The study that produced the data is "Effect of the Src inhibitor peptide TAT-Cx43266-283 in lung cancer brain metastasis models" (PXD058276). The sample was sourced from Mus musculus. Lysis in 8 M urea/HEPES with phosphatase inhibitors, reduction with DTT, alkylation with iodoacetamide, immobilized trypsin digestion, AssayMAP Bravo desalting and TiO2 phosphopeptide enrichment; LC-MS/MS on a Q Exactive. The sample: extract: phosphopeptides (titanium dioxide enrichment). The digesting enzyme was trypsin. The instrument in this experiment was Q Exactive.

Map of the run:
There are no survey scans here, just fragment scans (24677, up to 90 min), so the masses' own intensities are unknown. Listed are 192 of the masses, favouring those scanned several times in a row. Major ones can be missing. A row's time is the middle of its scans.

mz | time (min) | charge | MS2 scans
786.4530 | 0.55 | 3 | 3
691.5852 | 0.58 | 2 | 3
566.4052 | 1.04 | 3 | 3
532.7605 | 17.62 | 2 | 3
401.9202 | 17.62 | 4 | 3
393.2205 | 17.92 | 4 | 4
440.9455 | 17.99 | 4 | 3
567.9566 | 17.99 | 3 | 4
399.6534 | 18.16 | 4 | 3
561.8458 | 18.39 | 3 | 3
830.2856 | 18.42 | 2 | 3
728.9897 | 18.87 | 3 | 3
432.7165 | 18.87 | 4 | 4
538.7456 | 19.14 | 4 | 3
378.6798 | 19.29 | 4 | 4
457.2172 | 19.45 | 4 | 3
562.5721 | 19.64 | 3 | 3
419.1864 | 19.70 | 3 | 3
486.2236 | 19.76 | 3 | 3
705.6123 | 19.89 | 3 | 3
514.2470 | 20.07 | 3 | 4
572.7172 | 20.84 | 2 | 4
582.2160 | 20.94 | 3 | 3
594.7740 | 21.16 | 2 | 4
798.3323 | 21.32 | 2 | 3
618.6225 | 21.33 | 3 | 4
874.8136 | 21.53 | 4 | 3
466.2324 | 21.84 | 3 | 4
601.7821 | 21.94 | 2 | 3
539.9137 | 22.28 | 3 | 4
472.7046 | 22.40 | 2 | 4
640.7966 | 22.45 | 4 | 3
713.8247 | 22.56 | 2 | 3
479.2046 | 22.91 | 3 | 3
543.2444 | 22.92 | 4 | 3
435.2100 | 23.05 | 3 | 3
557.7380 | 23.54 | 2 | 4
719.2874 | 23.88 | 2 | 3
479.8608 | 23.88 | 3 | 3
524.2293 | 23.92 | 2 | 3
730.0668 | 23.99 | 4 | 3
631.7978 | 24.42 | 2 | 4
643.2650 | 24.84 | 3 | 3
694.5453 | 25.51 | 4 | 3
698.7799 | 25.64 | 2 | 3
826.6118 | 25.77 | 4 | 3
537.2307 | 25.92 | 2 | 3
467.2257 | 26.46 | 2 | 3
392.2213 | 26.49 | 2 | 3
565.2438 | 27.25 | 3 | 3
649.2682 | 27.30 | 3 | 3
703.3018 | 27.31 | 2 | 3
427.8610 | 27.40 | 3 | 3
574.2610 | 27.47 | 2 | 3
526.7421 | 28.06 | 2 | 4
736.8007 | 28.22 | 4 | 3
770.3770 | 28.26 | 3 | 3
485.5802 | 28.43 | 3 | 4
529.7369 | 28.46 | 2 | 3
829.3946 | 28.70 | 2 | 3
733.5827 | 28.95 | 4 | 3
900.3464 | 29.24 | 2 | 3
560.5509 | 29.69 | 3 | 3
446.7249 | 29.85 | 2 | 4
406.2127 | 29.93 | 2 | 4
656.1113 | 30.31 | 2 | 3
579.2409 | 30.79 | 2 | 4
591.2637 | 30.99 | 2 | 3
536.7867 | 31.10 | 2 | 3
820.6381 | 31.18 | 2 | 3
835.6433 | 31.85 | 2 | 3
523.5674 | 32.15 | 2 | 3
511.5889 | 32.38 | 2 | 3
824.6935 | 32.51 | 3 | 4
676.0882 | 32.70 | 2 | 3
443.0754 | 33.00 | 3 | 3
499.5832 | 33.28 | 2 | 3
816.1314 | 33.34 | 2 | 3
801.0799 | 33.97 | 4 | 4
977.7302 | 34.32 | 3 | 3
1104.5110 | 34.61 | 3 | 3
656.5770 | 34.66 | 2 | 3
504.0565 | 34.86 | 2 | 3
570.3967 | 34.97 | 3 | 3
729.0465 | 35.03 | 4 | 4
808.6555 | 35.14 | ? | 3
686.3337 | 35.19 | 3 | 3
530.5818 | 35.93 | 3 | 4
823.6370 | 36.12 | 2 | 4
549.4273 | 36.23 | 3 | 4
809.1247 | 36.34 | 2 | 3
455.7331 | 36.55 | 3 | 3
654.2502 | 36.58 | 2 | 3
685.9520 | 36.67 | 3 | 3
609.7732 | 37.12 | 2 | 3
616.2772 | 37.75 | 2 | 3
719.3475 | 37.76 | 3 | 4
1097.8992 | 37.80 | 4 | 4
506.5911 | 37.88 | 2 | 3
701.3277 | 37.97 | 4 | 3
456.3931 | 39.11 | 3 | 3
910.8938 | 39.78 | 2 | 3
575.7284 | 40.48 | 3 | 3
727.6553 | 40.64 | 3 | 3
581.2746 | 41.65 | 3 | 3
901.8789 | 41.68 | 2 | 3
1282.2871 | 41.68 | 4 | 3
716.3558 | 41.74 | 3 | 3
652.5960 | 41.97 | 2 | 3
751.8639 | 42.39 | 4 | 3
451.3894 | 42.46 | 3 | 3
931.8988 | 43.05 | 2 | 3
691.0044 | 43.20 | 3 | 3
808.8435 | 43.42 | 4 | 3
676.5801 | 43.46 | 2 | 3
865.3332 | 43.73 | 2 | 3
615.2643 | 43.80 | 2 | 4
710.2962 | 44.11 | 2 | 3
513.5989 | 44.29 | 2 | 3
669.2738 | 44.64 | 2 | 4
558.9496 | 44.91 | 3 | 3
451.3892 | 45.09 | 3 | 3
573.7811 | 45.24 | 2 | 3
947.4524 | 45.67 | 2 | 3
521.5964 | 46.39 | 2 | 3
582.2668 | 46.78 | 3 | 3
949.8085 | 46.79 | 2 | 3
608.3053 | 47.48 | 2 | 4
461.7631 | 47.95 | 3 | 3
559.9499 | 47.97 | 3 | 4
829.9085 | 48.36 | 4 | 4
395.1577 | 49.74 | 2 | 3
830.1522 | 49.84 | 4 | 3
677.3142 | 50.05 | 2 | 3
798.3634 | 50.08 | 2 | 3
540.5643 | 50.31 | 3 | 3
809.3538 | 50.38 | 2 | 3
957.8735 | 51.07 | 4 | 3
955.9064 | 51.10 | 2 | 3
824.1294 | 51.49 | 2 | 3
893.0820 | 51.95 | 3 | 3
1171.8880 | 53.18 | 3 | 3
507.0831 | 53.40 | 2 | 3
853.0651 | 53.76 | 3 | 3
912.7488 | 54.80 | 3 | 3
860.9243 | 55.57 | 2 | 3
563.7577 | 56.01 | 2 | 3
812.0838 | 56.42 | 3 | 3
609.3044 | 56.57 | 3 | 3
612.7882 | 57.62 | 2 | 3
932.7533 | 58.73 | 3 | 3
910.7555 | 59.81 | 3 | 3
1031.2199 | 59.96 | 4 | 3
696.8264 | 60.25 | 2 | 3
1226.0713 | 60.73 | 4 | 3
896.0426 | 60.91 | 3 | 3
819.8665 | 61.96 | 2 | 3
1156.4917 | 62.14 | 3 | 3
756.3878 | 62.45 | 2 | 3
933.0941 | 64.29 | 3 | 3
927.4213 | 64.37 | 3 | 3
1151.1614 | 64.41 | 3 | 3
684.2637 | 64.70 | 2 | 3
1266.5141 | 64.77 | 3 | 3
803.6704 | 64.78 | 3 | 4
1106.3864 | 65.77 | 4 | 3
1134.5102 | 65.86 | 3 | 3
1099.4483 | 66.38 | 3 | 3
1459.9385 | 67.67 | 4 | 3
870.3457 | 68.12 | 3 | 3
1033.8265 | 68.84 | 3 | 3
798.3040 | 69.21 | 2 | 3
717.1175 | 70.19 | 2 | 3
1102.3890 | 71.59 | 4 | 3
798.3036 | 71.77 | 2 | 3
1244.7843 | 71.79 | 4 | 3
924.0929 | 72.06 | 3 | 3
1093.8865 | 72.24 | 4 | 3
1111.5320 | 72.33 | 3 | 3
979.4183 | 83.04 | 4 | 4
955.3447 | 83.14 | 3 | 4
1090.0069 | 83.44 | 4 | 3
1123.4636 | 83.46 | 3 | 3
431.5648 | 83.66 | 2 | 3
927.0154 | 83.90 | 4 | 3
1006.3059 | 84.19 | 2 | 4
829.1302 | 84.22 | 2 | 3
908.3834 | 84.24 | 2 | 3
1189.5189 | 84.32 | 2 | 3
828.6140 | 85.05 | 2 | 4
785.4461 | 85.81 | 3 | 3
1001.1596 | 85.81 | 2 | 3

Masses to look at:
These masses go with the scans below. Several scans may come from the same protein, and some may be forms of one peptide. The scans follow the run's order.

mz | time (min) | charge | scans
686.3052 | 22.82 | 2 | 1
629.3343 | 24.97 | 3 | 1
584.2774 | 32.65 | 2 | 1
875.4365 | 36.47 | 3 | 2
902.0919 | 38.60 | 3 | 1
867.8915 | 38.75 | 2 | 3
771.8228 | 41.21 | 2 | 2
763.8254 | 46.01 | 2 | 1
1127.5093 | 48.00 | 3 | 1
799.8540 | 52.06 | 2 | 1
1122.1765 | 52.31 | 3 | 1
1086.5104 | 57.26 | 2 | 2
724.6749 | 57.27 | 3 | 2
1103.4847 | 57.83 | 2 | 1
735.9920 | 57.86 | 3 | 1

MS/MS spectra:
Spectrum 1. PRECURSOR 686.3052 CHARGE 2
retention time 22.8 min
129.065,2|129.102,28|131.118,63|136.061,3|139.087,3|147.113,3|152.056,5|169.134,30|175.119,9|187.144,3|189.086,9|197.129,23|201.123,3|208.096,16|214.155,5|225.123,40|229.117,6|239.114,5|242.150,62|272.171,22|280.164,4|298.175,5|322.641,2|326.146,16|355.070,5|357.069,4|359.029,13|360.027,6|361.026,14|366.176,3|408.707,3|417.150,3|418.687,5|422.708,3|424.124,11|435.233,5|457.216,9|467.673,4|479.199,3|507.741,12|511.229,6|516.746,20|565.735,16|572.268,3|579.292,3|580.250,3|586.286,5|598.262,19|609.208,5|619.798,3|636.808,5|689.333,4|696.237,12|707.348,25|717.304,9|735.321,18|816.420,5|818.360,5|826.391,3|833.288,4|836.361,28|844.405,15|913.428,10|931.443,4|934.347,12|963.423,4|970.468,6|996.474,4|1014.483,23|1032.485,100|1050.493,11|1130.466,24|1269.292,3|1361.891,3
Best candidate: IQPVTHSGQHST(ph), leaning; alternatively IQPVTHSGQHS(ph)T, doubtful
Source protein: D(1A) dopamine receptor (Drd1, Q61616)
What each peak is for the first candidate:
m/z 424.124: y(3)+
m/z 609.208: y(5)+
m/z 696.237: y(6)+
m/z 833.288: y(7)+
m/z 417.150: y(7)++
m/z 934.347: y(8)+
m/z 467.673: y(8)++
m/z 1130.466: y(10)+
m/z 565.735: y(10)++
m/z 242.150: b(2)+
m/z 189.086: y(2)-H3PO4+
m/z 326.146: y(3)-H3PO4+
m/z 511.229: y(5)-H3PO4+
m/z 598.262: y(6)-H3PO4+
m/z 735.321: y(7)-H3PO4+
m/z 836.361: y(8)-H3PO4+
m/z 418.687: y(8)-H3PO4++
m/z 1032.485: y(10)-H3PO4+
m/z 516.746: y(10)-H3PO4++
m/z 225.123: b(2)-NH3+
m/z 214.155: a(2)+
m/z 169.134: internal-PV-CO
m/z 197.129: internal-PV
m/z 201.123: internal-VT
m/z 239.114: internal-TH
m/z 280.164: internal-PVT-H2O
m/z 298.175: internal-PVT
m/z 435.233: internal-PVTH
m/z 579.292: internal-PVTHSG

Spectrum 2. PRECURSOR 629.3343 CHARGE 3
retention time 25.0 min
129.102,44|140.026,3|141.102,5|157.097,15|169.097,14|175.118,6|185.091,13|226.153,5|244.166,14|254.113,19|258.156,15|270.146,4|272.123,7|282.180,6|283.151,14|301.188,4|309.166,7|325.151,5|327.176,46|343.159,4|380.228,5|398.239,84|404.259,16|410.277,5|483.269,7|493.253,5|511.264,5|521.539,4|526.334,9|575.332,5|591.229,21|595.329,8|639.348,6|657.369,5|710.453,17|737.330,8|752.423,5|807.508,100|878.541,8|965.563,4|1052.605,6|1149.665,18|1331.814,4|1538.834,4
Best candidate: RTS(ph)PSKPSSAPALKPGPK, confident
Source protein: Microtubule-associated protein 4 (Map4, P27546)
What each peak is:
m/z 244.166: y(2)+
m/z 301.188: y(3)+
m/z 398.239: y(4)+
m/z 526.334: y(5)+
m/z 710.453: y(7)+
m/z 807.508: y(8)+
m/z 404.259: y(8)++
m/z 878.541: y(9)+
m/z 965.563: y(10)+
m/z 1052.605: y(11)+
m/z 1149.665: y(12)+
m/z 575.332: y(12)++
m/z 258.156: b(2)+
m/z 737.330: b(6)+
m/z 129.102: y(1)-H2O+
m/z 226.153: y(2)-H2O+
m/z 380.228: y(4)-H2O+
m/z 327.176: b(3)-H3PO4+
m/z 511.264: b(5)-H3PO4+
m/z 591.229: b(5)-H2O+
m/z 639.348: b(6)-H3PO4+
m/z 141.102: internal-AP-CO
m/z 157.097: internal-PS-CO
m/z 169.097: internal-AP
m/z 185.091: internal-PS
m/z 254.113: internal-PSS-H2O
m/z 272.123: internal-PSS
m/z 282.180: internal-PAL
m/z 343.159: internal-PSSA
m/z 410.277: internal-PALK

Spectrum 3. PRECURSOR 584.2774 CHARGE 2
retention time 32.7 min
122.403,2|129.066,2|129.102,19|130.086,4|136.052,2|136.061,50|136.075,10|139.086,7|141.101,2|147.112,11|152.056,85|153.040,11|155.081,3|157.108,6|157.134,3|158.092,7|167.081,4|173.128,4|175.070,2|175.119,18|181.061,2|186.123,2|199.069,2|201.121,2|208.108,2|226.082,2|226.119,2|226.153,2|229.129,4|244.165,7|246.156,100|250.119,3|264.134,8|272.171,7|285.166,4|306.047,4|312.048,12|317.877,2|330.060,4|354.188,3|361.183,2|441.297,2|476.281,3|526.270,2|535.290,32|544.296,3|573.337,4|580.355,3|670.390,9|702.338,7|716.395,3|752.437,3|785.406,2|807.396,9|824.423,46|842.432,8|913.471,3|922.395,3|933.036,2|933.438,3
Best candidate: RQS(ph)LIEDAR, confident
Source protein: Tyrosine 3-monooxygenase (Th, P24529)
What each peak is:
m/z 175.119: y(1)+
m/z 246.156: y(2)+
m/z 361.183: y(3)+
m/z 716.395: y(6)+
m/z 285.166: b(2)+
m/z 922.395: b(7)+
m/z 157.108: y(1)-H2O+
m/z 158.092: y(1)-NH3+
m/z 229.129: y(2)-NH3+
m/z 785.406: y(7)-H3PO4+
m/z 913.471: y(8)-H3PO4+
m/z 354.188: b(3)-H3PO4+
m/z 580.355: b(5)-H3PO4+
m/z 824.423: b(7)-H3PO4+
m/z 535.290: precursor-H3PO4++

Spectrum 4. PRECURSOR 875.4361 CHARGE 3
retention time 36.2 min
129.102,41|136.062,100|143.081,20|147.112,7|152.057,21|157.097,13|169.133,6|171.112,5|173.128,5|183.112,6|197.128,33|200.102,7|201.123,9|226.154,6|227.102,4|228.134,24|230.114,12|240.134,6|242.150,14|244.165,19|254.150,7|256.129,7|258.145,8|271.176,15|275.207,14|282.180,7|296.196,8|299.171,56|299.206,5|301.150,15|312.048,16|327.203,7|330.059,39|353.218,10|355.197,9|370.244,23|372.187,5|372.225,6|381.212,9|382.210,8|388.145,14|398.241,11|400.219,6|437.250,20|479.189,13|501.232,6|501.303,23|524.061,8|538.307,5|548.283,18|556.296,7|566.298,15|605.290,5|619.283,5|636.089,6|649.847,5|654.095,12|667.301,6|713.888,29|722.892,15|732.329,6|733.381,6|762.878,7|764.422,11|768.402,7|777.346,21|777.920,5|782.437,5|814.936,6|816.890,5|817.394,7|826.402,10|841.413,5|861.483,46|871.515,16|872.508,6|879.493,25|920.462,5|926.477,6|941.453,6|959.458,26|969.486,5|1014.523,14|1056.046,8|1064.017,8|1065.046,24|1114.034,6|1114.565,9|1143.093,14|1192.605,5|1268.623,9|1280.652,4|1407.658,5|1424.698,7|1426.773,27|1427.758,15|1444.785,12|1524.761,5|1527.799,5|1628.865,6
Best candidate: AAVGVTGNDITTPPNKEPPPS(ph)PEKK, confident
Source protein: Microtubule-associated protein 4 (Map4, P27546)
What each peak is:
m/z 147.112: y(1)+
m/z 275.207: y(2)+
m/z 501.303: y(4)+
m/z 959.458: y(8)+
m/z 762.878: y(13)++
m/z 920.462: y(16)++
m/z 1114.034: y(20)++
m/z 143.081: b(2)+
m/z 242.150: b(3)+
m/z 299.171: b(4)+
m/z 398.241: b(5)+
m/z 129.102: y(1)-H2O+
m/z 861.483: y(8)-H3PO4+
m/z 941.453: y(8)-H2O+
m/z 1426.773: y(13)-H3PO4+
m/z 713.888: y(13)-H3PO4++
m/z 1628.865: y(15)-H3PO4+
m/z 814.936: y(15)-H3PO4++
m/z 1014.523: y(19)-H3PO4++
m/z 1065.046: y(20)-H3PO4++
m/z 1143.093: y(22)-H3PO4++
m/z 1268.623: y(24)-NH3++
m/z 271.176: a(4)+
m/z 370.244: a(5)+
m/z 228.134: internal-AVG
m/z 240.134: internal-GVT-H2O
m/z 258.145: internal-GVT
m/z 327.203: internal-AVGV
m/z 355.197: internal-KEP
m/z 372.187: internal-NKE
m/z 388.145: internal-TGND
m/z 437.250: internal-PPNK

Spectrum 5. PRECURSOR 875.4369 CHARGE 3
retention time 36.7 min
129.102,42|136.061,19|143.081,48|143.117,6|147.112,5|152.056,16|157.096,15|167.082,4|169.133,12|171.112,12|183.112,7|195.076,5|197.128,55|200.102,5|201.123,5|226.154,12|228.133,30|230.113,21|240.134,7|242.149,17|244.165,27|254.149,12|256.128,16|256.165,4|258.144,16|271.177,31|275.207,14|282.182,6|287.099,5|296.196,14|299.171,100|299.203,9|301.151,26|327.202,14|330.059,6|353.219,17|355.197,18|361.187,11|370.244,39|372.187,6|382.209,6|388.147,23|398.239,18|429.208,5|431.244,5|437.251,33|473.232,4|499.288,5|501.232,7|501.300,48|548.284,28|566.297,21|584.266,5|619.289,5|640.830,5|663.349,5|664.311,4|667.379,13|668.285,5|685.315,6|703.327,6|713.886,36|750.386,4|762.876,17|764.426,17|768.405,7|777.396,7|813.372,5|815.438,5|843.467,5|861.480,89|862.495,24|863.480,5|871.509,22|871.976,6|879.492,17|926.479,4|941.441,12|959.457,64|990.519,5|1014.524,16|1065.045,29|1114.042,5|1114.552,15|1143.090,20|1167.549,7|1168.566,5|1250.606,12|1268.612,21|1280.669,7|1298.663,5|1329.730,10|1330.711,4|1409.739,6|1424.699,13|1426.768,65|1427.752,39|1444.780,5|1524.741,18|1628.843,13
The same precursor as scan 4. The peaks in common include scan 4's b(4)+, b(5)+, y(1)+, y(2)+, y(4)+, y(8)+, y(13)++ and y(20)++.
Best candidate: AAVGVTGNDITTPPNKEPPPS(ph)PEKK, confident
Source protein: Microtubule-associated protein 4 (Map4, P27546)
What each peak is:
m/z 147.112: y(1)+
m/z 275.207: y(2)+
m/z 501.300: y(4)+
m/z 959.457: y(8)+
m/z 1524.741: y(13)+
m/z 762.876: y(13)++
m/z 1114.042: y(20)++
m/z 143.081: b(2)+
m/z 242.149: b(3)+
m/z 299.171: b(4)+
m/z 398.239: b(5)+
m/z 499.288: b(6)+
m/z 129.102: y(1)-H2O+
m/z 667.379: y(6)-H3PO4+
m/z 764.426: y(7)-H3PO4+
m/z 861.480: y(8)-H3PO4+
m/z 941.441: y(8)-H2O+
m/z 431.244: y(8)-H3PO4++
m/z 990.519: y(9)-H3PO4+
m/z 1426.768: y(13)-H3PO4+
m/z 713.886: y(13)-H3PO4++
m/z 1014.524: y(19)-H3PO4++
m/z 1065.045: y(20)-H3PO4++
m/z 1143.090: y(22)-H3PO4++
m/z 1268.612: y(24)-NH3++
m/z 271.177: a(4)+
m/z 370.244: a(5)+
m/z 143.117: internal-AV-CO
m/z 157.096: internal-VG
m/z 171.112: internal-AV
m/z 183.112: internal-VT-H2O
m/z 201.123: internal-VT
m/z 228.133: internal-AVG
m/z 240.134: internal-KE-H2O
m/z 256.165: internal-VGV
m/z 258.144: internal-KE
m/z 287.099: internal-GND
m/z 327.202: internal-AVGV
m/z 355.197: internal-KEP
m/z 372.187: internal-NKE
m/z 388.147: internal-TGND
m/z 437.251: internal-PPNK
m/z 663.349: internal-PPNKEP

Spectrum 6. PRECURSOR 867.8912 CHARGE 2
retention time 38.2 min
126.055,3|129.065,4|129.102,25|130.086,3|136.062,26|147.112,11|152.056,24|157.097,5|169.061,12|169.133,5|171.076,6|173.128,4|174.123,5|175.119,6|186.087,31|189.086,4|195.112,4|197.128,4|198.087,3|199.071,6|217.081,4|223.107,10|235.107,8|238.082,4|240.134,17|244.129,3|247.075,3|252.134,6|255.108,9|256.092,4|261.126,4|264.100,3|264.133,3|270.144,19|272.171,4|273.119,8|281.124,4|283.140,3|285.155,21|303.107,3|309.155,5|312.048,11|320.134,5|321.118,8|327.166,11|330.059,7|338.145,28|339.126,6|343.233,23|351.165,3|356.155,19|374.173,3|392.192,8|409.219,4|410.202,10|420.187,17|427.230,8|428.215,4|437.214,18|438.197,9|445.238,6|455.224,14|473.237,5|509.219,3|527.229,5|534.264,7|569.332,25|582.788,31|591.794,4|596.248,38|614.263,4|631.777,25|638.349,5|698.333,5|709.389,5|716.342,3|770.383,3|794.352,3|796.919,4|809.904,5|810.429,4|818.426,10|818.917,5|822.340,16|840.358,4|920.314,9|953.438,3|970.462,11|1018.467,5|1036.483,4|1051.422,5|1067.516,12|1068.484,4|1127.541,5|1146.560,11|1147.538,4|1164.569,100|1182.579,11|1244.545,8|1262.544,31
Best candidate: GQSTVPPC(cam)TAS(ph)PEPVK, confident
Source protein: Microtubule-associated protein 4 (Map4, P27546)
What each peak is:
m/z 147.112: y(1)+
m/z 343.233: y(3)+
m/z 569.332: y(5)+
m/z 1262.544: y(11)+
m/z 631.777: y(11)++
m/z 186.087: b(2)+
m/z 273.119: b(3)+
m/z 473.237: b(5)+
m/z 129.102: y(1)-H2O+
m/z 130.086: y(1)-NH3+
m/z 638.349: y(6)-H3PO4+
m/z 709.389: y(7)-H3PO4+
m/z 810.429: y(8)-H3PO4+
m/z 970.462: y(9)-H3PO4+
m/z 1051.422: y(9)-NH3+
m/z 1067.516: y(10)-H3PO4+
m/z 534.264: y(10)-H3PO4++
m/z 1164.569: y(11)-H3PO4+
m/z 1244.545: y(11)-H2O+
m/z 582.788: y(11)-H3PO4++
m/z 169.061: b(2)-NH3+
m/z 255.108: b(3)-H2O+
m/z 256.092: b(3)-NH3+
m/z 356.155: b(4)-H2O+
m/z 455.224: b(5)-H2O+
m/z 1068.484: b(11)-H3PO4+
m/z 445.238: a(5)+
m/z 169.133: internal-VP-CO
m/z 171.076: internal-ST-H2O
m/z 189.086: internal-ST
m/z 195.112: internal-PP
m/z 197.128: internal-VP
m/z 527.229: internal-PPC(cam)TA

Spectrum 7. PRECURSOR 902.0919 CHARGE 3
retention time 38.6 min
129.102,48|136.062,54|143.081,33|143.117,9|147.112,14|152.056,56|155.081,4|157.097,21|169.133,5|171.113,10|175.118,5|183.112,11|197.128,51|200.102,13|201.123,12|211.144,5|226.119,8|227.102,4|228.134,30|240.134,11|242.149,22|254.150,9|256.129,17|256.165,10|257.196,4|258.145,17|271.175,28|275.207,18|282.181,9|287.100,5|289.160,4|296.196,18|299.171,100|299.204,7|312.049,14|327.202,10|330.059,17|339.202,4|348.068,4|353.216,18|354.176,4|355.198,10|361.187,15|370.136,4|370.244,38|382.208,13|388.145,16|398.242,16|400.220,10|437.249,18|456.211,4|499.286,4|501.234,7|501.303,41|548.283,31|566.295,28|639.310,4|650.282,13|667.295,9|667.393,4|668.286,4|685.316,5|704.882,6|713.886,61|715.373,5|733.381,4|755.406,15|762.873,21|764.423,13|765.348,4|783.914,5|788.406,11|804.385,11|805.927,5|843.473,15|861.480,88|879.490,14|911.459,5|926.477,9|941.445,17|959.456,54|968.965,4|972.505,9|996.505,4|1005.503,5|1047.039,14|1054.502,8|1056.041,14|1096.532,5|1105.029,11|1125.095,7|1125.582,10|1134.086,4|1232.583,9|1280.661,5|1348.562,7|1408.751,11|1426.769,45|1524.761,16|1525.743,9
Compared with scan 5, this peptide measures about 79.97 Da heavier. Recurring here: scan 5's b(4)+, b(5)+, b(6)+, y(1)+, y(2)+, y(4)+, y(8)+ and y(13)++.
Best candidate: AAVGVTGNDITT(ph)PPNKEPPPS(ph)PEKK, fairly confident
Source protein: Microtubule-associated protein 4 (Map4, P27546)
What each peak is:
m/z 147.112: y(1)+
m/z 275.207: y(2)+
m/z 501.303: y(4)+
m/z 765.348: y(6)+
m/z 959.456: y(8)+
m/z 762.873: y(13)++
m/z 143.081: b(2)+
m/z 242.149: b(3)+
m/z 299.171: b(4)+
m/z 398.242: b(5)+
m/z 499.286: b(6)+
m/z 129.102: y(1)-H2O+
m/z 257.196: y(2)-H2O+
m/z 650.282: y(5)-H2O+
m/z 764.423: y(7)-H3PO4+
m/z 861.480: y(8)-H3PO4+
m/z 941.445: y(8)-H2O+
m/z 1426.769: y(13)-H3PO4+
m/z 713.886: y(13)-H3PO4++
m/z 804.385: y(14)-H3PO4++
m/z 911.459: y(16)-H3PO4++
m/z 968.965: y(17)-H3PO4++
m/z 1054.502: y(19)-H3PO4++
m/z 1105.029: y(20)-H3PO4++
m/z 271.175: a(4)+
m/z 370.244: a(5)+
m/z 228.134: internal-AVG
m/z 240.134: internal-GVT-H2O
m/z 256.165: internal-VGV
m/z 258.145: internal-GVT
m/z 287.100: internal-GND
m/z 327.202: internal-AVGV
m/z 355.198: internal-KEP
m/z 388.145: internal-TGND
m/z 437.249: internal-PPNK
m/z 566.295: internal-PPNKE

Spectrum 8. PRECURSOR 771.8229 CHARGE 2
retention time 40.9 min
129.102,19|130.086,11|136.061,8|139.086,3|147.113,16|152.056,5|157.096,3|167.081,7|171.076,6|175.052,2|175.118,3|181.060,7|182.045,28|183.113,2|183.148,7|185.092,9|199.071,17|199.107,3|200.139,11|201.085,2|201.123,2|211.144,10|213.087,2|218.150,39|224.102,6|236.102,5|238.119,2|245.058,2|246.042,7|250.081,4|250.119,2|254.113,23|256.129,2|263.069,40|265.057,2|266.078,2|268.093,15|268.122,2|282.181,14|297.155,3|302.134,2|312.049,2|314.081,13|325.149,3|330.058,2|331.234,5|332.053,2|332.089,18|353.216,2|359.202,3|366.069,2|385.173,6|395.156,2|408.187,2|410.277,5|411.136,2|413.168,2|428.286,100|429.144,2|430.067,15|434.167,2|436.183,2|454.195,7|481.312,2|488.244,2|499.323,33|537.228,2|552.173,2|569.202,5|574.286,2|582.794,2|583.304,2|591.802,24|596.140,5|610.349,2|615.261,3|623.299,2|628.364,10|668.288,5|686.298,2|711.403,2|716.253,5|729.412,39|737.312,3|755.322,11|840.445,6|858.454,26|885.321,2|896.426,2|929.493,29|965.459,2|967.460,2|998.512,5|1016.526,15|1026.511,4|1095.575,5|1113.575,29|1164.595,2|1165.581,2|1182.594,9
Best candidate: DM(ox)S(ph)PSAETEAPLAK, confident
Source protein: Microtubule-associated protein 4 (Map4, P27546)
What each peak is:
m/z 147.113: y(1)+
m/z 218.150: y(2)+
m/z 331.234: y(3)+
m/z 428.286: y(4)+
m/z 499.323: y(5)+
m/z 628.364: y(6)+
m/z 729.412: y(7)+
m/z 858.454: y(8)+
m/z 929.493: y(9)+
m/z 1016.526: y(10)+
m/z 1113.575: y(11)+
m/z 263.069: b(2)+
m/z 430.067: b(3)+
m/z 129.102: y(1)-H2O+
m/z 130.086: y(1)-NH3+
m/z 200.139: y(2)-H2O+
m/z 201.123: y(2)-NH3+
m/z 410.277: y(4)-H2O+
m/z 610.349: y(6)-H2O+
m/z 711.403: y(7)-H2O+
m/z 840.445: y(8)-H2O+
m/z 998.512: y(10)-H2O+
m/z 1095.575: y(11)-H2O+
m/z 1182.594: y(12)-H3PO4+
m/z 591.802: y(12)-H3PO4++
m/z 199.071: b(2)-CH4SO+
m/z 245.058: b(2)-H2O+
m/z 332.089: b(3)-H3PO4+
m/z 366.069: b(3)-CH4SO+
m/z 429.144: b(4)-H3PO4+
m/z 596.140: b(5)-H2O+
m/z 716.253: b(7)-H3PO4+
m/z 157.096: internal-PS-CO
m/z 167.081: internal-PS-H2O
m/z 183.148: internal-PL-CO
m/z 185.092: internal-PS
m/z 201.085: internal-AE
m/z 211.144: internal-PL
m/z 238.119: internal-PSA-H2O
m/z 256.129: internal-PSA
m/z 265.057: internal-S(ph)P
m/z 282.181: internal-APL
m/z 302.134: internal-AET
m/z 353.216: internal-APLA
m/z 385.173: internal-PSAE
m/z 615.261: internal-PSAETE

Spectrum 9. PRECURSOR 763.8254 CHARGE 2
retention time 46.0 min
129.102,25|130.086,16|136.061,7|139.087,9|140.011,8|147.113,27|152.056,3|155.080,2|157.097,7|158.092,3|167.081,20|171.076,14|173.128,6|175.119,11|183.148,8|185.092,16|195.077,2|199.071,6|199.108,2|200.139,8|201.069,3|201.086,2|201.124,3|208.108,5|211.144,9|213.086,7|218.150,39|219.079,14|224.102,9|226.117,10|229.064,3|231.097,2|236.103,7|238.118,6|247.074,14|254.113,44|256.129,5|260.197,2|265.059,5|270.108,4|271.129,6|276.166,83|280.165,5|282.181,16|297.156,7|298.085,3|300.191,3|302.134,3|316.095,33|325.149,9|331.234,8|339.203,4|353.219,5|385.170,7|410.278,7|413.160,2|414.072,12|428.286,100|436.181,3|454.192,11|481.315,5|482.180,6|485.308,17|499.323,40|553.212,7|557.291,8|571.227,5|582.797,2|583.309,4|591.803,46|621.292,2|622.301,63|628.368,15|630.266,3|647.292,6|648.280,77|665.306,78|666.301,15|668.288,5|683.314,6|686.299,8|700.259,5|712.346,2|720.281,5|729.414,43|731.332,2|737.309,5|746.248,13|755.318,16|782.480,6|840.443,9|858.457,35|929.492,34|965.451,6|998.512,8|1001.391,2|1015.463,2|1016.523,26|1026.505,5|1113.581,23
Compared with scan 8, this peptide measures about 16.00 Da lighter. Recurring here: that scan's y(4)+, y(5)+, y(6)+, y(7)+, y(8)+, y(9)+, y(10)+ and y(11)+. Shifted by that mass: scan 8's b(2)+ to 247.074, b(3)+ to 414.072.
Best candidate: DMS(ph)PSAETEAPLAK, confident
Source protein: Microtubule-associated protein 4 (Map4, P27546)
What each peak is:
m/z 147.113: y(1)+
m/z 218.150: y(2)+
m/z 331.234: y(3)+
m/z 428.286: y(4)+
m/z 499.323: y(5)+
m/z 628.368: y(6)+
m/z 729.414: y(7)+
m/z 858.457: y(8)+
m/z 929.492: y(9)+
m/z 1016.523: y(10)+
m/z 1113.581: y(11)+
m/z 557.291: y(11)++
m/z 247.074: b(2)+
m/z 414.072: b(3)+
m/z 129.102: y(1)-H2O+
m/z 130.086: y(1)-NH3+
m/z 200.139: y(2)-H2O+
m/z 201.124: y(2)-NH3+
m/z 410.278: y(4)-H2O+
m/z 840.443: y(8)-H2O+
m/z 998.512: y(10)-H2O+
m/z 591.803: y(12)-H3PO4++
m/z 229.064: b(2)-H2O+
m/z 316.095: b(3)-H3PO4+
m/z 700.259: b(7)-H3PO4+
m/z 1001.391: b(10)-H3PO4+
m/z 219.079: a(2)+
m/z 755.318: precursor-NH3++
m/z 157.097: internal-PS-CO
m/z 167.081: internal-PS-H2O
m/z 183.148: internal-PL-CO
m/z 185.092: internal-PS
m/z 201.086: internal-AE
m/z 211.144: internal-PL
m/z 213.086: internal-ET-H2O
m/z 231.097: internal-ET
m/z 238.118: internal-PSA-H2O
m/z 256.129: internal-PSA
m/z 265.059: internal-S(ph)P
m/z 282.181: internal-APL
m/z 302.134: internal-AET
m/z 353.219: internal-APLA
m/z 385.170: internal-PSAE

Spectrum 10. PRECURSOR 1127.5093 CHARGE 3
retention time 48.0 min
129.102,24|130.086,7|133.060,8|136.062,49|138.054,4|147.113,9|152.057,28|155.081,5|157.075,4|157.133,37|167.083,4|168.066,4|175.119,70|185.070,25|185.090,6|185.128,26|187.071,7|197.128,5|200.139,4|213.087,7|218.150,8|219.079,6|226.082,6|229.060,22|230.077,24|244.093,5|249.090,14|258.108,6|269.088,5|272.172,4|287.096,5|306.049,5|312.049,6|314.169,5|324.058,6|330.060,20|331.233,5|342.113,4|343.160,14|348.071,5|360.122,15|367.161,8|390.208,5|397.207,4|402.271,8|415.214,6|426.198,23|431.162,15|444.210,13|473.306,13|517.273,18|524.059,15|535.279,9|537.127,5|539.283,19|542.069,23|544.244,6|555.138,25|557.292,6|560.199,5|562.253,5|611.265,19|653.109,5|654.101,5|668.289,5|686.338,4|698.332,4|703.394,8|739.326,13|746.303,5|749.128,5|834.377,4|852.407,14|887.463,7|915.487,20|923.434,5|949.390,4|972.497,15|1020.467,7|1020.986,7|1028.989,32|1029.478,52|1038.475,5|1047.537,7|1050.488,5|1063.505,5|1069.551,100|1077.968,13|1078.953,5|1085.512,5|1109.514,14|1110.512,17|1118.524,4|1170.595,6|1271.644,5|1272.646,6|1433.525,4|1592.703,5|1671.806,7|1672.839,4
Best candidate: ALETM(ox)AEQTTDVVHS(ph)PSTDTTPGPDTEAALAK, leaning; alternatively ALETM(ox)AEQT(ph)TDVVHSPSTDTTPGPDTEAALAK, doubtful; alternatively ALETM(ox)AEQTT(ph)DVVHSPSTDTTPGPDTEAALAK, doubtful
Source protein: Microtubule-associated protein 4 (Map4, P27546)
What each peak is for the first candidate:
m/z 147.113: y(1)+
m/z 218.150: y(2)+
m/z 331.233: y(3)+
m/z 402.271: y(4)+
m/z 473.306: y(5)+
m/z 703.394: y(7)+
m/z 972.497: y(10)+
m/z 1069.551: y(11)+
m/z 535.279: y(11)++
m/z 1170.595: y(12)+
m/z 1271.644: y(13)+
m/z 1671.806: y(17)+
m/z 185.128: b(2)+
m/z 314.169: b(3)+
m/z 415.214: b(4)+
m/z 562.253: b(5)+
m/z 129.102: y(1)-H2O+
m/z 130.086: y(1)-NH3+
m/z 200.139: y(2)-H2O+
m/z 397.207: b(4)-H2O+
m/z 544.244: b(5)-H2O+
m/z 698.332: b(7)-CH4SO+
m/z 157.133: a(2)+
m/z 367.161: internal-PGPD
m/z 1272.646: y(13)+ isotope

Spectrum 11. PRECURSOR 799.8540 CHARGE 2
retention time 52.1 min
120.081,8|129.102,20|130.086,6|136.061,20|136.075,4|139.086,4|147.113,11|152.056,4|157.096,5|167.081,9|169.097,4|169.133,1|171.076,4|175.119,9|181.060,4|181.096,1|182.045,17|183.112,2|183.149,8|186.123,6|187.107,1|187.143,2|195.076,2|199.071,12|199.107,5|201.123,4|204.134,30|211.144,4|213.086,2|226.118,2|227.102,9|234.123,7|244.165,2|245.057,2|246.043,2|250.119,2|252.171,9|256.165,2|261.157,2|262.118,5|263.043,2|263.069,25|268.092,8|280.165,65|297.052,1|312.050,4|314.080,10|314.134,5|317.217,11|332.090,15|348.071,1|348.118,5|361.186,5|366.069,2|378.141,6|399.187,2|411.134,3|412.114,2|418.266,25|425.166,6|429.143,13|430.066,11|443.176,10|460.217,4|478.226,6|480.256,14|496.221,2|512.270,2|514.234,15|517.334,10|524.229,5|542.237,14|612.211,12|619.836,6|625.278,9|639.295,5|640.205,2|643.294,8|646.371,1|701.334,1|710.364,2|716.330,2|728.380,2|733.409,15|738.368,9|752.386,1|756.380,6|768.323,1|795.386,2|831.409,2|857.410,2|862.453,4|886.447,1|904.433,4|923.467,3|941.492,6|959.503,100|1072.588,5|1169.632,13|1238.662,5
Best candidate: DM(ox)S(ph)PLPESEVTLGK, confident
Source protein: Microtubule-associated protein 4 (Map4, P27546)
What each peak is:
m/z 147.113: y(1)+
m/z 204.134: y(2)+
m/z 317.217: y(3)+
m/z 418.266: y(4)+
m/z 517.334: y(5)+
m/z 646.371: y(6)+
m/z 733.409: y(7)+
m/z 862.453: y(8)+
m/z 959.503: y(9)+
m/z 480.256: y(9)++
m/z 1072.588: y(10)+
m/z 1169.632: y(11)+
m/z 263.069: b(2)+
m/z 430.066: b(3)+
m/z 640.205: b(5)+
m/z 129.102: y(1)-H2O+
m/z 130.086: y(1)-NH3+
m/z 186.123: y(2)-H2O+
m/z 187.107: y(2)-NH3+
m/z 941.492: y(9)-H2O+
m/z 1238.662: y(12)-H3PO4+
m/z 619.836: y(12)-H3PO4++
m/z 199.071: b(2)-CH4SO+
m/z 245.057: b(2)-H2O+
m/z 332.090: b(3)-H3PO4+
m/z 366.069: b(3)-CH4SO+
m/z 429.143: b(4)-H3PO4+
m/z 768.323: b(7)-H3PO4+
m/z 612.211: a(5)+
m/z 183.112: internal-VT-H2O
m/z 183.149: internal-PL-CO
m/z 199.107: internal-PE-CO
m/z 201.123: internal-VT
m/z 211.144: internal-PL
m/z 227.102: internal-PE
m/z 314.134: internal-PES
m/z 378.141: internal-S(ph)PL
m/z 443.176: internal-PESE
m/z 643.294: internal-PESEVT

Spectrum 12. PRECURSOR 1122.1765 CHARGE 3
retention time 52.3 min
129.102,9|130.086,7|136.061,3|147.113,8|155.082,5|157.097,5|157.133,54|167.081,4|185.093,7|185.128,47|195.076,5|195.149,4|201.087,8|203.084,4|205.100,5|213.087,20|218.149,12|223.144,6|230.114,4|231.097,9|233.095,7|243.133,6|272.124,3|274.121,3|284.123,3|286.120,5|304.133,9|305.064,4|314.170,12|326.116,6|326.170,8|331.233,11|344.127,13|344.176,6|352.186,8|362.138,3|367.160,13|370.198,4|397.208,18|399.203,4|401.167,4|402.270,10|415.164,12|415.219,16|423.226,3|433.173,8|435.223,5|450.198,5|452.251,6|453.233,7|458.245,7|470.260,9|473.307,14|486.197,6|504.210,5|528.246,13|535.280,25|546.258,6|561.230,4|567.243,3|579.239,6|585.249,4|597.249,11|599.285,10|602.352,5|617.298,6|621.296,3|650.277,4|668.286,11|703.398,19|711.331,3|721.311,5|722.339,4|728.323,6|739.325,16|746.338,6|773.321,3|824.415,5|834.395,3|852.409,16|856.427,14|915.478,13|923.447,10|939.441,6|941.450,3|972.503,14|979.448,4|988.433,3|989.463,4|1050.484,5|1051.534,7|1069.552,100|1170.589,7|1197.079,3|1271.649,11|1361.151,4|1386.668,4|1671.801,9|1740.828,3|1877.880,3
Best candidate: ALETMAEQTTDVVHS(ph)PSTDTTPGPDTEAALAK, fairly confident
Source protein: Microtubule-associated protein 4 (Map4, P27546)
What each peak is:
m/z 147.113: y(1)+
m/z 218.149: y(2)+
m/z 331.233: y(3)+
m/z 402.270: y(4)+
m/z 473.307: y(5)+
m/z 602.352: y(6)+
m/z 703.398: y(7)+
m/z 915.478: y(9)+
m/z 458.245: y(9)++
m/z 972.503: y(10)+
m/z 1069.552: y(11)+
m/z 535.280: y(11)++
m/z 1170.589: y(12)+
m/z 1271.649: y(13)+
m/z 1386.668: y(14)+
m/z 1671.801: y(17)+
m/z 988.433: y(19)++
m/z 185.128: b(2)+
m/z 314.170: b(3)+
m/z 415.219: b(4)+
m/z 546.258: b(5)+
m/z 617.298: b(6)+
m/z 746.338: b(7)+
m/z 129.102: y(1)-H2O+
m/z 130.086: y(1)-NH3+
m/z 1051.534: y(11)-H2O+
m/z 1740.828: y(18)-H3PO4+
m/z 1877.880: y(19)-H3PO4+
m/z 939.441: y(19)-H3PO4++
m/z 1197.079: y(24)-H3PO4++
m/z 1361.151: y(27)-H3PO4++
m/z 397.208: b(4)-H2O+
m/z 528.246: b(5)-H2O+
m/z 599.285: b(6)-H2O+
m/z 728.323: b(7)-H2O+
m/z 157.133: a(2)+
m/z 155.082: internal-PG
m/z 157.097: internal-PS-CO
m/z 167.081: internal-PS-H2O
m/z 185.093: internal-PS
m/z 201.087: internal-AE
m/z 203.084: internal-MA
m/z 205.100: internal-TM-CO
m/z 213.087: internal-PD
m/z 230.114: internal-QT
m/z 231.097: internal-ET
m/z 233.095: internal-TM
m/z 243.133: internal-LE
m/z 272.124: internal-EAA
m/z 286.120: internal-TMA-H2O
m/z 304.133: internal-TMA
m/z 305.064: internal-HS(ph)
m/z 344.127: internal-ETM-H2O
m/z 362.138: internal-ETM
m/z 367.160: internal-PGPD
m/z 401.167: internal-PSTD
m/z 433.173: internal-ETMA
m/z 585.249: internal-PDTEAA
m/z 597.249: internal-PGPDTE

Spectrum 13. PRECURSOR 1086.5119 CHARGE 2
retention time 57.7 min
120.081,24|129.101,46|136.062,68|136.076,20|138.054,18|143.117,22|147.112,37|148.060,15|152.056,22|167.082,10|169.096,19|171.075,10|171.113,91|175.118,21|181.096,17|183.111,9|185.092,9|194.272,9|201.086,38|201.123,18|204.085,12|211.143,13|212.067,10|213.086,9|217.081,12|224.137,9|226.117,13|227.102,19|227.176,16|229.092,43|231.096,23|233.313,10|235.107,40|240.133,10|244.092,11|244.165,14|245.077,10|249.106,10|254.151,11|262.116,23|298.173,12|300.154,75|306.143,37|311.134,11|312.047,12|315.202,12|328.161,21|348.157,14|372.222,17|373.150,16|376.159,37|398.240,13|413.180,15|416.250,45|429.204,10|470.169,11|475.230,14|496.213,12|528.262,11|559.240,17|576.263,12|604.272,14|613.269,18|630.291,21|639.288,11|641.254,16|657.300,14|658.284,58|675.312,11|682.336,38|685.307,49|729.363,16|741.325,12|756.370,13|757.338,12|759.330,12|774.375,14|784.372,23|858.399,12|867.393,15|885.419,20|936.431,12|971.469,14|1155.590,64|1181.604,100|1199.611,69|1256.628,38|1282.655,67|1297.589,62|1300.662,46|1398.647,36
Best candidate: VAEFNNVTPLSEEEVTS(ph)VK, fairly confident
Source protein: Microtubule-associated protein 4 (Map4, P27546)
What each peak is:
m/z 147.112: y(1)+
m/z 413.180: y(3)+
m/z 1297.589: y(11)+
m/z 1398.647: y(12)+
m/z 171.113: b(2)+
m/z 300.154: b(3)+
m/z 675.312: b(6)+
m/z 774.375: b(7)+
m/z 129.101: y(1)-H2O+
m/z 315.202: y(3)-H3PO4+
m/z 416.250: y(4)-H3PO4+
m/z 496.213: y(4)-H2O+
m/z 1199.611: y(11)-H3PO4+
m/z 1300.662: y(12)-H3PO4+
m/z 657.300: b(6)-H2O+
m/z 658.284: b(6)-NH3+
m/z 756.370: b(7)-H2O+
m/z 757.338: b(7)-NH3+
m/z 858.399: b(8)-NH3+
m/z 143.117: a(2)+
m/z 298.173: internal-VTP
m/z 328.161: internal-NNV
m/z 348.157: internal-AEF
m/z 376.159: internal-FNN
m/z 475.230: internal-FNNV
m/z 685.307: internal-PLSEEE
m/z 120.081: imm. F

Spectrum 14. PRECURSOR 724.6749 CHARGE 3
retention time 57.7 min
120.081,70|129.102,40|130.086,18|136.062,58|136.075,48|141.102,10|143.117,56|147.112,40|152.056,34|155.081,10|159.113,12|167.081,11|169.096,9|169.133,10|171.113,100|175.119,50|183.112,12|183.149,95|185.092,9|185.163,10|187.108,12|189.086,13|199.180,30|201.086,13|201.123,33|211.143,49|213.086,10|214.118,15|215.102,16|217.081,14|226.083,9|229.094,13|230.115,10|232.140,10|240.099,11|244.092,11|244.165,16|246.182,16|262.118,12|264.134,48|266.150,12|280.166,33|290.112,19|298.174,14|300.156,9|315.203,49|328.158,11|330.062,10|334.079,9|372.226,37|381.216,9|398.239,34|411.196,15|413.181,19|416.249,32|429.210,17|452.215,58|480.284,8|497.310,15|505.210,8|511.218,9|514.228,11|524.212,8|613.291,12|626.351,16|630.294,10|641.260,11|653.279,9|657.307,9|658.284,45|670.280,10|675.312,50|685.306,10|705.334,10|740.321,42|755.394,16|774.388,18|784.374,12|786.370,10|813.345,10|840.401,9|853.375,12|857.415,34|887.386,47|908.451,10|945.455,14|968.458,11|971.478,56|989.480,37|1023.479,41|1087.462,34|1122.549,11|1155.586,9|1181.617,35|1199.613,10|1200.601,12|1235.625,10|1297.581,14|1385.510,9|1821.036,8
Same neutral mass as scan 13, in a different charge state and at about the same time. Recurring here: scan 13's b(2)+, b(3)+, b(6)+, b(7)+, y(1)+, y(3)+ and y(11)+.
Best candidate: VAEFNNVTPLSEEEVTS(ph)VK, confident
Source protein: Microtubule-associated protein 4 (Map4, P27546)
What each peak is:
m/z 147.112: y(1)+
m/z 246.182: y(2)+
m/z 413.181: y(3)+
m/z 514.228: y(4)+
m/z 613.291: y(5)+
m/z 1087.462: y(9)+
m/z 1297.581: y(11)+
m/z 171.113: b(2)+
m/z 300.156: b(3)+
m/z 675.312: b(6)+
m/z 774.388: b(7)+
m/z 129.102: y(1)-H2O+
m/z 130.086: y(1)-NH3+
m/z 315.203: y(3)-H3PO4+
m/z 416.249: y(4)-H3PO4+
m/z 853.375: y(7)-H2O+
m/z 989.480: y(9)-H3PO4+
m/z 1199.613: y(11)-H3PO4+
m/z 429.210: b(4)-H2O+
m/z 657.307: b(6)-H2O+
m/z 658.284: b(6)-NH3+
m/z 857.415: b(8)-H2O+
m/z 1155.586: b(11)-NH3+
m/z 143.117: a(2)+
m/z 685.306: internal-PLSEEE
m/z 120.081: imm. F

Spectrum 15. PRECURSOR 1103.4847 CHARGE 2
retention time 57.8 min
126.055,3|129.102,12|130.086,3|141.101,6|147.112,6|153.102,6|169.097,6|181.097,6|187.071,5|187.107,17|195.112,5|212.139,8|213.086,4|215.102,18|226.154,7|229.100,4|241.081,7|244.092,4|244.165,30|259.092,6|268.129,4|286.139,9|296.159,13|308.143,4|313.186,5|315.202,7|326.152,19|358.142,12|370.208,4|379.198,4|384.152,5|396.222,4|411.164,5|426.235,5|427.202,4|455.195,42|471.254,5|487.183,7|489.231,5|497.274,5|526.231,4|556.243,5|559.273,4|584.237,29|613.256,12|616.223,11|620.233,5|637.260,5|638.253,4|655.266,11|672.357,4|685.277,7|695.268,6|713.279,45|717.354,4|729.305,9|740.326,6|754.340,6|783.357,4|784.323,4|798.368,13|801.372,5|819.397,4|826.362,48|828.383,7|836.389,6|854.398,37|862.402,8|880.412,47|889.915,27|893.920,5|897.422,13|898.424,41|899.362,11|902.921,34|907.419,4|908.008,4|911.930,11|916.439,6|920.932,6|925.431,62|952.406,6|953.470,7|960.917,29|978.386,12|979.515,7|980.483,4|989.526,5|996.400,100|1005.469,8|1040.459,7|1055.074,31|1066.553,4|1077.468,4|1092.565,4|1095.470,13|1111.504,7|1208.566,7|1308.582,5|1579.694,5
Best candidate: DVAPPMEEEIVPGNDTTS(ph)PK, confident
Source protein: Microtubule-associated protein 4 (Map4, P27546)
What each peak is:
m/z 147.112: y(1)+
m/z 244.165: y(2)+
m/z 411.164: y(3)+
m/z 613.256: y(5)+
m/z 899.362: y(8)+
m/z 996.400: y(9)+
m/z 1095.470: y(10)+
m/z 1208.566: y(11)+
m/z 960.917: y(17)++
m/z 215.102: b(2)+
m/z 286.139: b(3)+
m/z 740.326: b(7)+
m/z 1111.504: b(10)+
m/z 129.102: y(1)-H2O+
m/z 130.086: y(1)-NH3+
m/z 226.154: y(2)-H2O+
m/z 313.186: y(3)-H3PO4+
m/z 801.372: y(8)-H3PO4+
m/z 898.424: y(9)-H3PO4+
m/z 978.386: y(9)-H2O+
m/z 1077.468: y(10)-H2O+
m/z 911.930: y(17)-H3PO4++
m/z 952.406: y(17)-NH3++
m/z 268.129: b(3)-H2O+
m/z 187.107: a(2)+
m/z 326.152: internal-PPM
m/z 358.142: internal-PME
m/z 384.152: internal-PGND
m/z 455.195: internal-PPME
m/z 487.183: internal-PMEE
m/z 584.237: internal-PPMEE
m/z 616.223: internal-PMEEE
m/z 713.279: internal-PPMEEE

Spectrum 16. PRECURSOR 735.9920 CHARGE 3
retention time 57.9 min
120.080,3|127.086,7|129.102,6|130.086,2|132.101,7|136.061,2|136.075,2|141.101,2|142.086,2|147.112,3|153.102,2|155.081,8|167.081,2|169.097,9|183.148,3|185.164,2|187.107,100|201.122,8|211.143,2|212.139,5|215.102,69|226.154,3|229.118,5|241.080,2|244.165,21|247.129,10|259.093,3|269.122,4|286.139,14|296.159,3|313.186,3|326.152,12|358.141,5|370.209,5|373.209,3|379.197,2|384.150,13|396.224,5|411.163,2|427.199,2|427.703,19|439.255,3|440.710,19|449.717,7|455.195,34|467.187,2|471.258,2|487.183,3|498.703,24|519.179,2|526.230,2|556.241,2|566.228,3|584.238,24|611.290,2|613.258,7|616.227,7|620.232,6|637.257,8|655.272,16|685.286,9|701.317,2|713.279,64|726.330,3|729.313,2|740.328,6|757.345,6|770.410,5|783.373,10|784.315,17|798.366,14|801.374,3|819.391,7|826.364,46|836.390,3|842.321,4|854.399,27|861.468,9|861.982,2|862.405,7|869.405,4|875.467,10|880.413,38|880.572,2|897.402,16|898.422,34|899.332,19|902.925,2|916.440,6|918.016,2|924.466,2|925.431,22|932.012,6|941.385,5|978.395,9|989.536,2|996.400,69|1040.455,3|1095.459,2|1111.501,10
The same neutral mass as scan 15, in a different charge state and at about the same time. The peaks in common include scan 15's b(7)+, b(10)+, y(1)+, y(2)+, y(3)+, y(5)+, y(9)+ and y(10)+.
Best candidate: DVAPPMEEEIVPGNDTTS(ph)PK, confident
Source protein: Microtubule-associated protein 4 (Map4, P27546)
What each peak is:
m/z 147.112: y(1)+
m/z 244.165: y(2)+
m/z 411.163: y(3)+
m/z 613.258: y(5)+
m/z 842.321: y(7)+
m/z 996.400: y(9)+
m/z 498.703: y(9)++
m/z 1095.459: y(10)+
m/z 215.102: b(2)+
m/z 286.139: b(3)+
m/z 611.290: b(6)+
m/z 740.328: b(7)+
m/z 1111.501: b(10)+
m/z 129.102: y(1)-H2O+
m/z 130.086: y(1)-NH3+
m/z 226.154: y(2)-H2O+
m/z 313.186: y(3)-H3PO4+
m/z 801.374: y(8)-H3PO4+
m/z 898.422: y(9)-H3PO4+
m/z 978.395: y(9)-H2O+
m/z 449.717: y(9)-H3PO4++
m/z 187.107: a(2)+
m/z 269.122: internal-PGN
m/z 326.152: internal-PPM
m/z 358.141: internal-PME
m/z 384.150: internal-PGND
m/z 439.255: internal-EIVP
m/z 455.195: internal-PPME
m/z 487.183: internal-PMEE
m/z 584.238: internal-PPMEE
m/z 616.227: internal-PMEEE
m/z 713.279: internal-PPMEEE
m/z 729.313: internal-PMEEEI

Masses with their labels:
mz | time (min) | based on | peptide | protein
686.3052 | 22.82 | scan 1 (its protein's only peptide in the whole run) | IQPVTHSGQHST(ph) (site uncertain) | Drd1 (rests on one peptide)
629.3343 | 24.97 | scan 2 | RTS(ph)PSKPSSAPALKPGPK | Map4
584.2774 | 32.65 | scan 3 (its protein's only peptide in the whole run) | RQS(ph)LIEDAR | Th (rests on one peptide)
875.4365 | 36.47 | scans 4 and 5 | AAVGVTGNDITTPPNKEPPPS(ph)PEKK | Map4
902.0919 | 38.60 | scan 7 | AAVGVTGNDITT(ph)PPNKEPPPS(ph)PEKK | Map4
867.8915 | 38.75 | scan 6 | GQSTVPPC(cam)TAS(ph)PEPVK | Map4
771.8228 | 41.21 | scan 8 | DM(ox)S(ph)PSAETEAPLAK | Map4
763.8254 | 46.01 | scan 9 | DMS(ph)PSAETEAPLAK | Map4
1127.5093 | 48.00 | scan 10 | ALETM(ox)AEQTTDVVHS(ph)PSTDTTPGPDTEAALAK (site uncertain) | Map4
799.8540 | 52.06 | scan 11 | DM(ox)S(ph)PLPESEVTLGK | Map4
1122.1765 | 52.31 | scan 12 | ALETMAEQTTDVVHS(ph)PSTDTTPGPDTEAALAK | Map4
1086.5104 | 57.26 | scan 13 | VAEFNNVTPLSEEEVTS(ph)VK | Map4
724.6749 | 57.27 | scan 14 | VAEFNNVTPLSEEEVTS(ph)VK | Map4
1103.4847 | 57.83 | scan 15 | DVAPPMEEEIVPGNDTTS(ph)PK | Map4
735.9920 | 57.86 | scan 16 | DVAPPMEEEIVPGNDTTS(ph)PK | Map4

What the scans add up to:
- Scans 2, 4, 5, 6, 7, 8, 9, 10, 11, 12, 13, 14, 15 and 16: 8 peptides of Microtubule-associated protein 4 (Map4, P27546). These scans cover residues 240-271, 328-347, 473-486, 496-528, 588-603, 647-671 and 758-775 of its 1125 residues.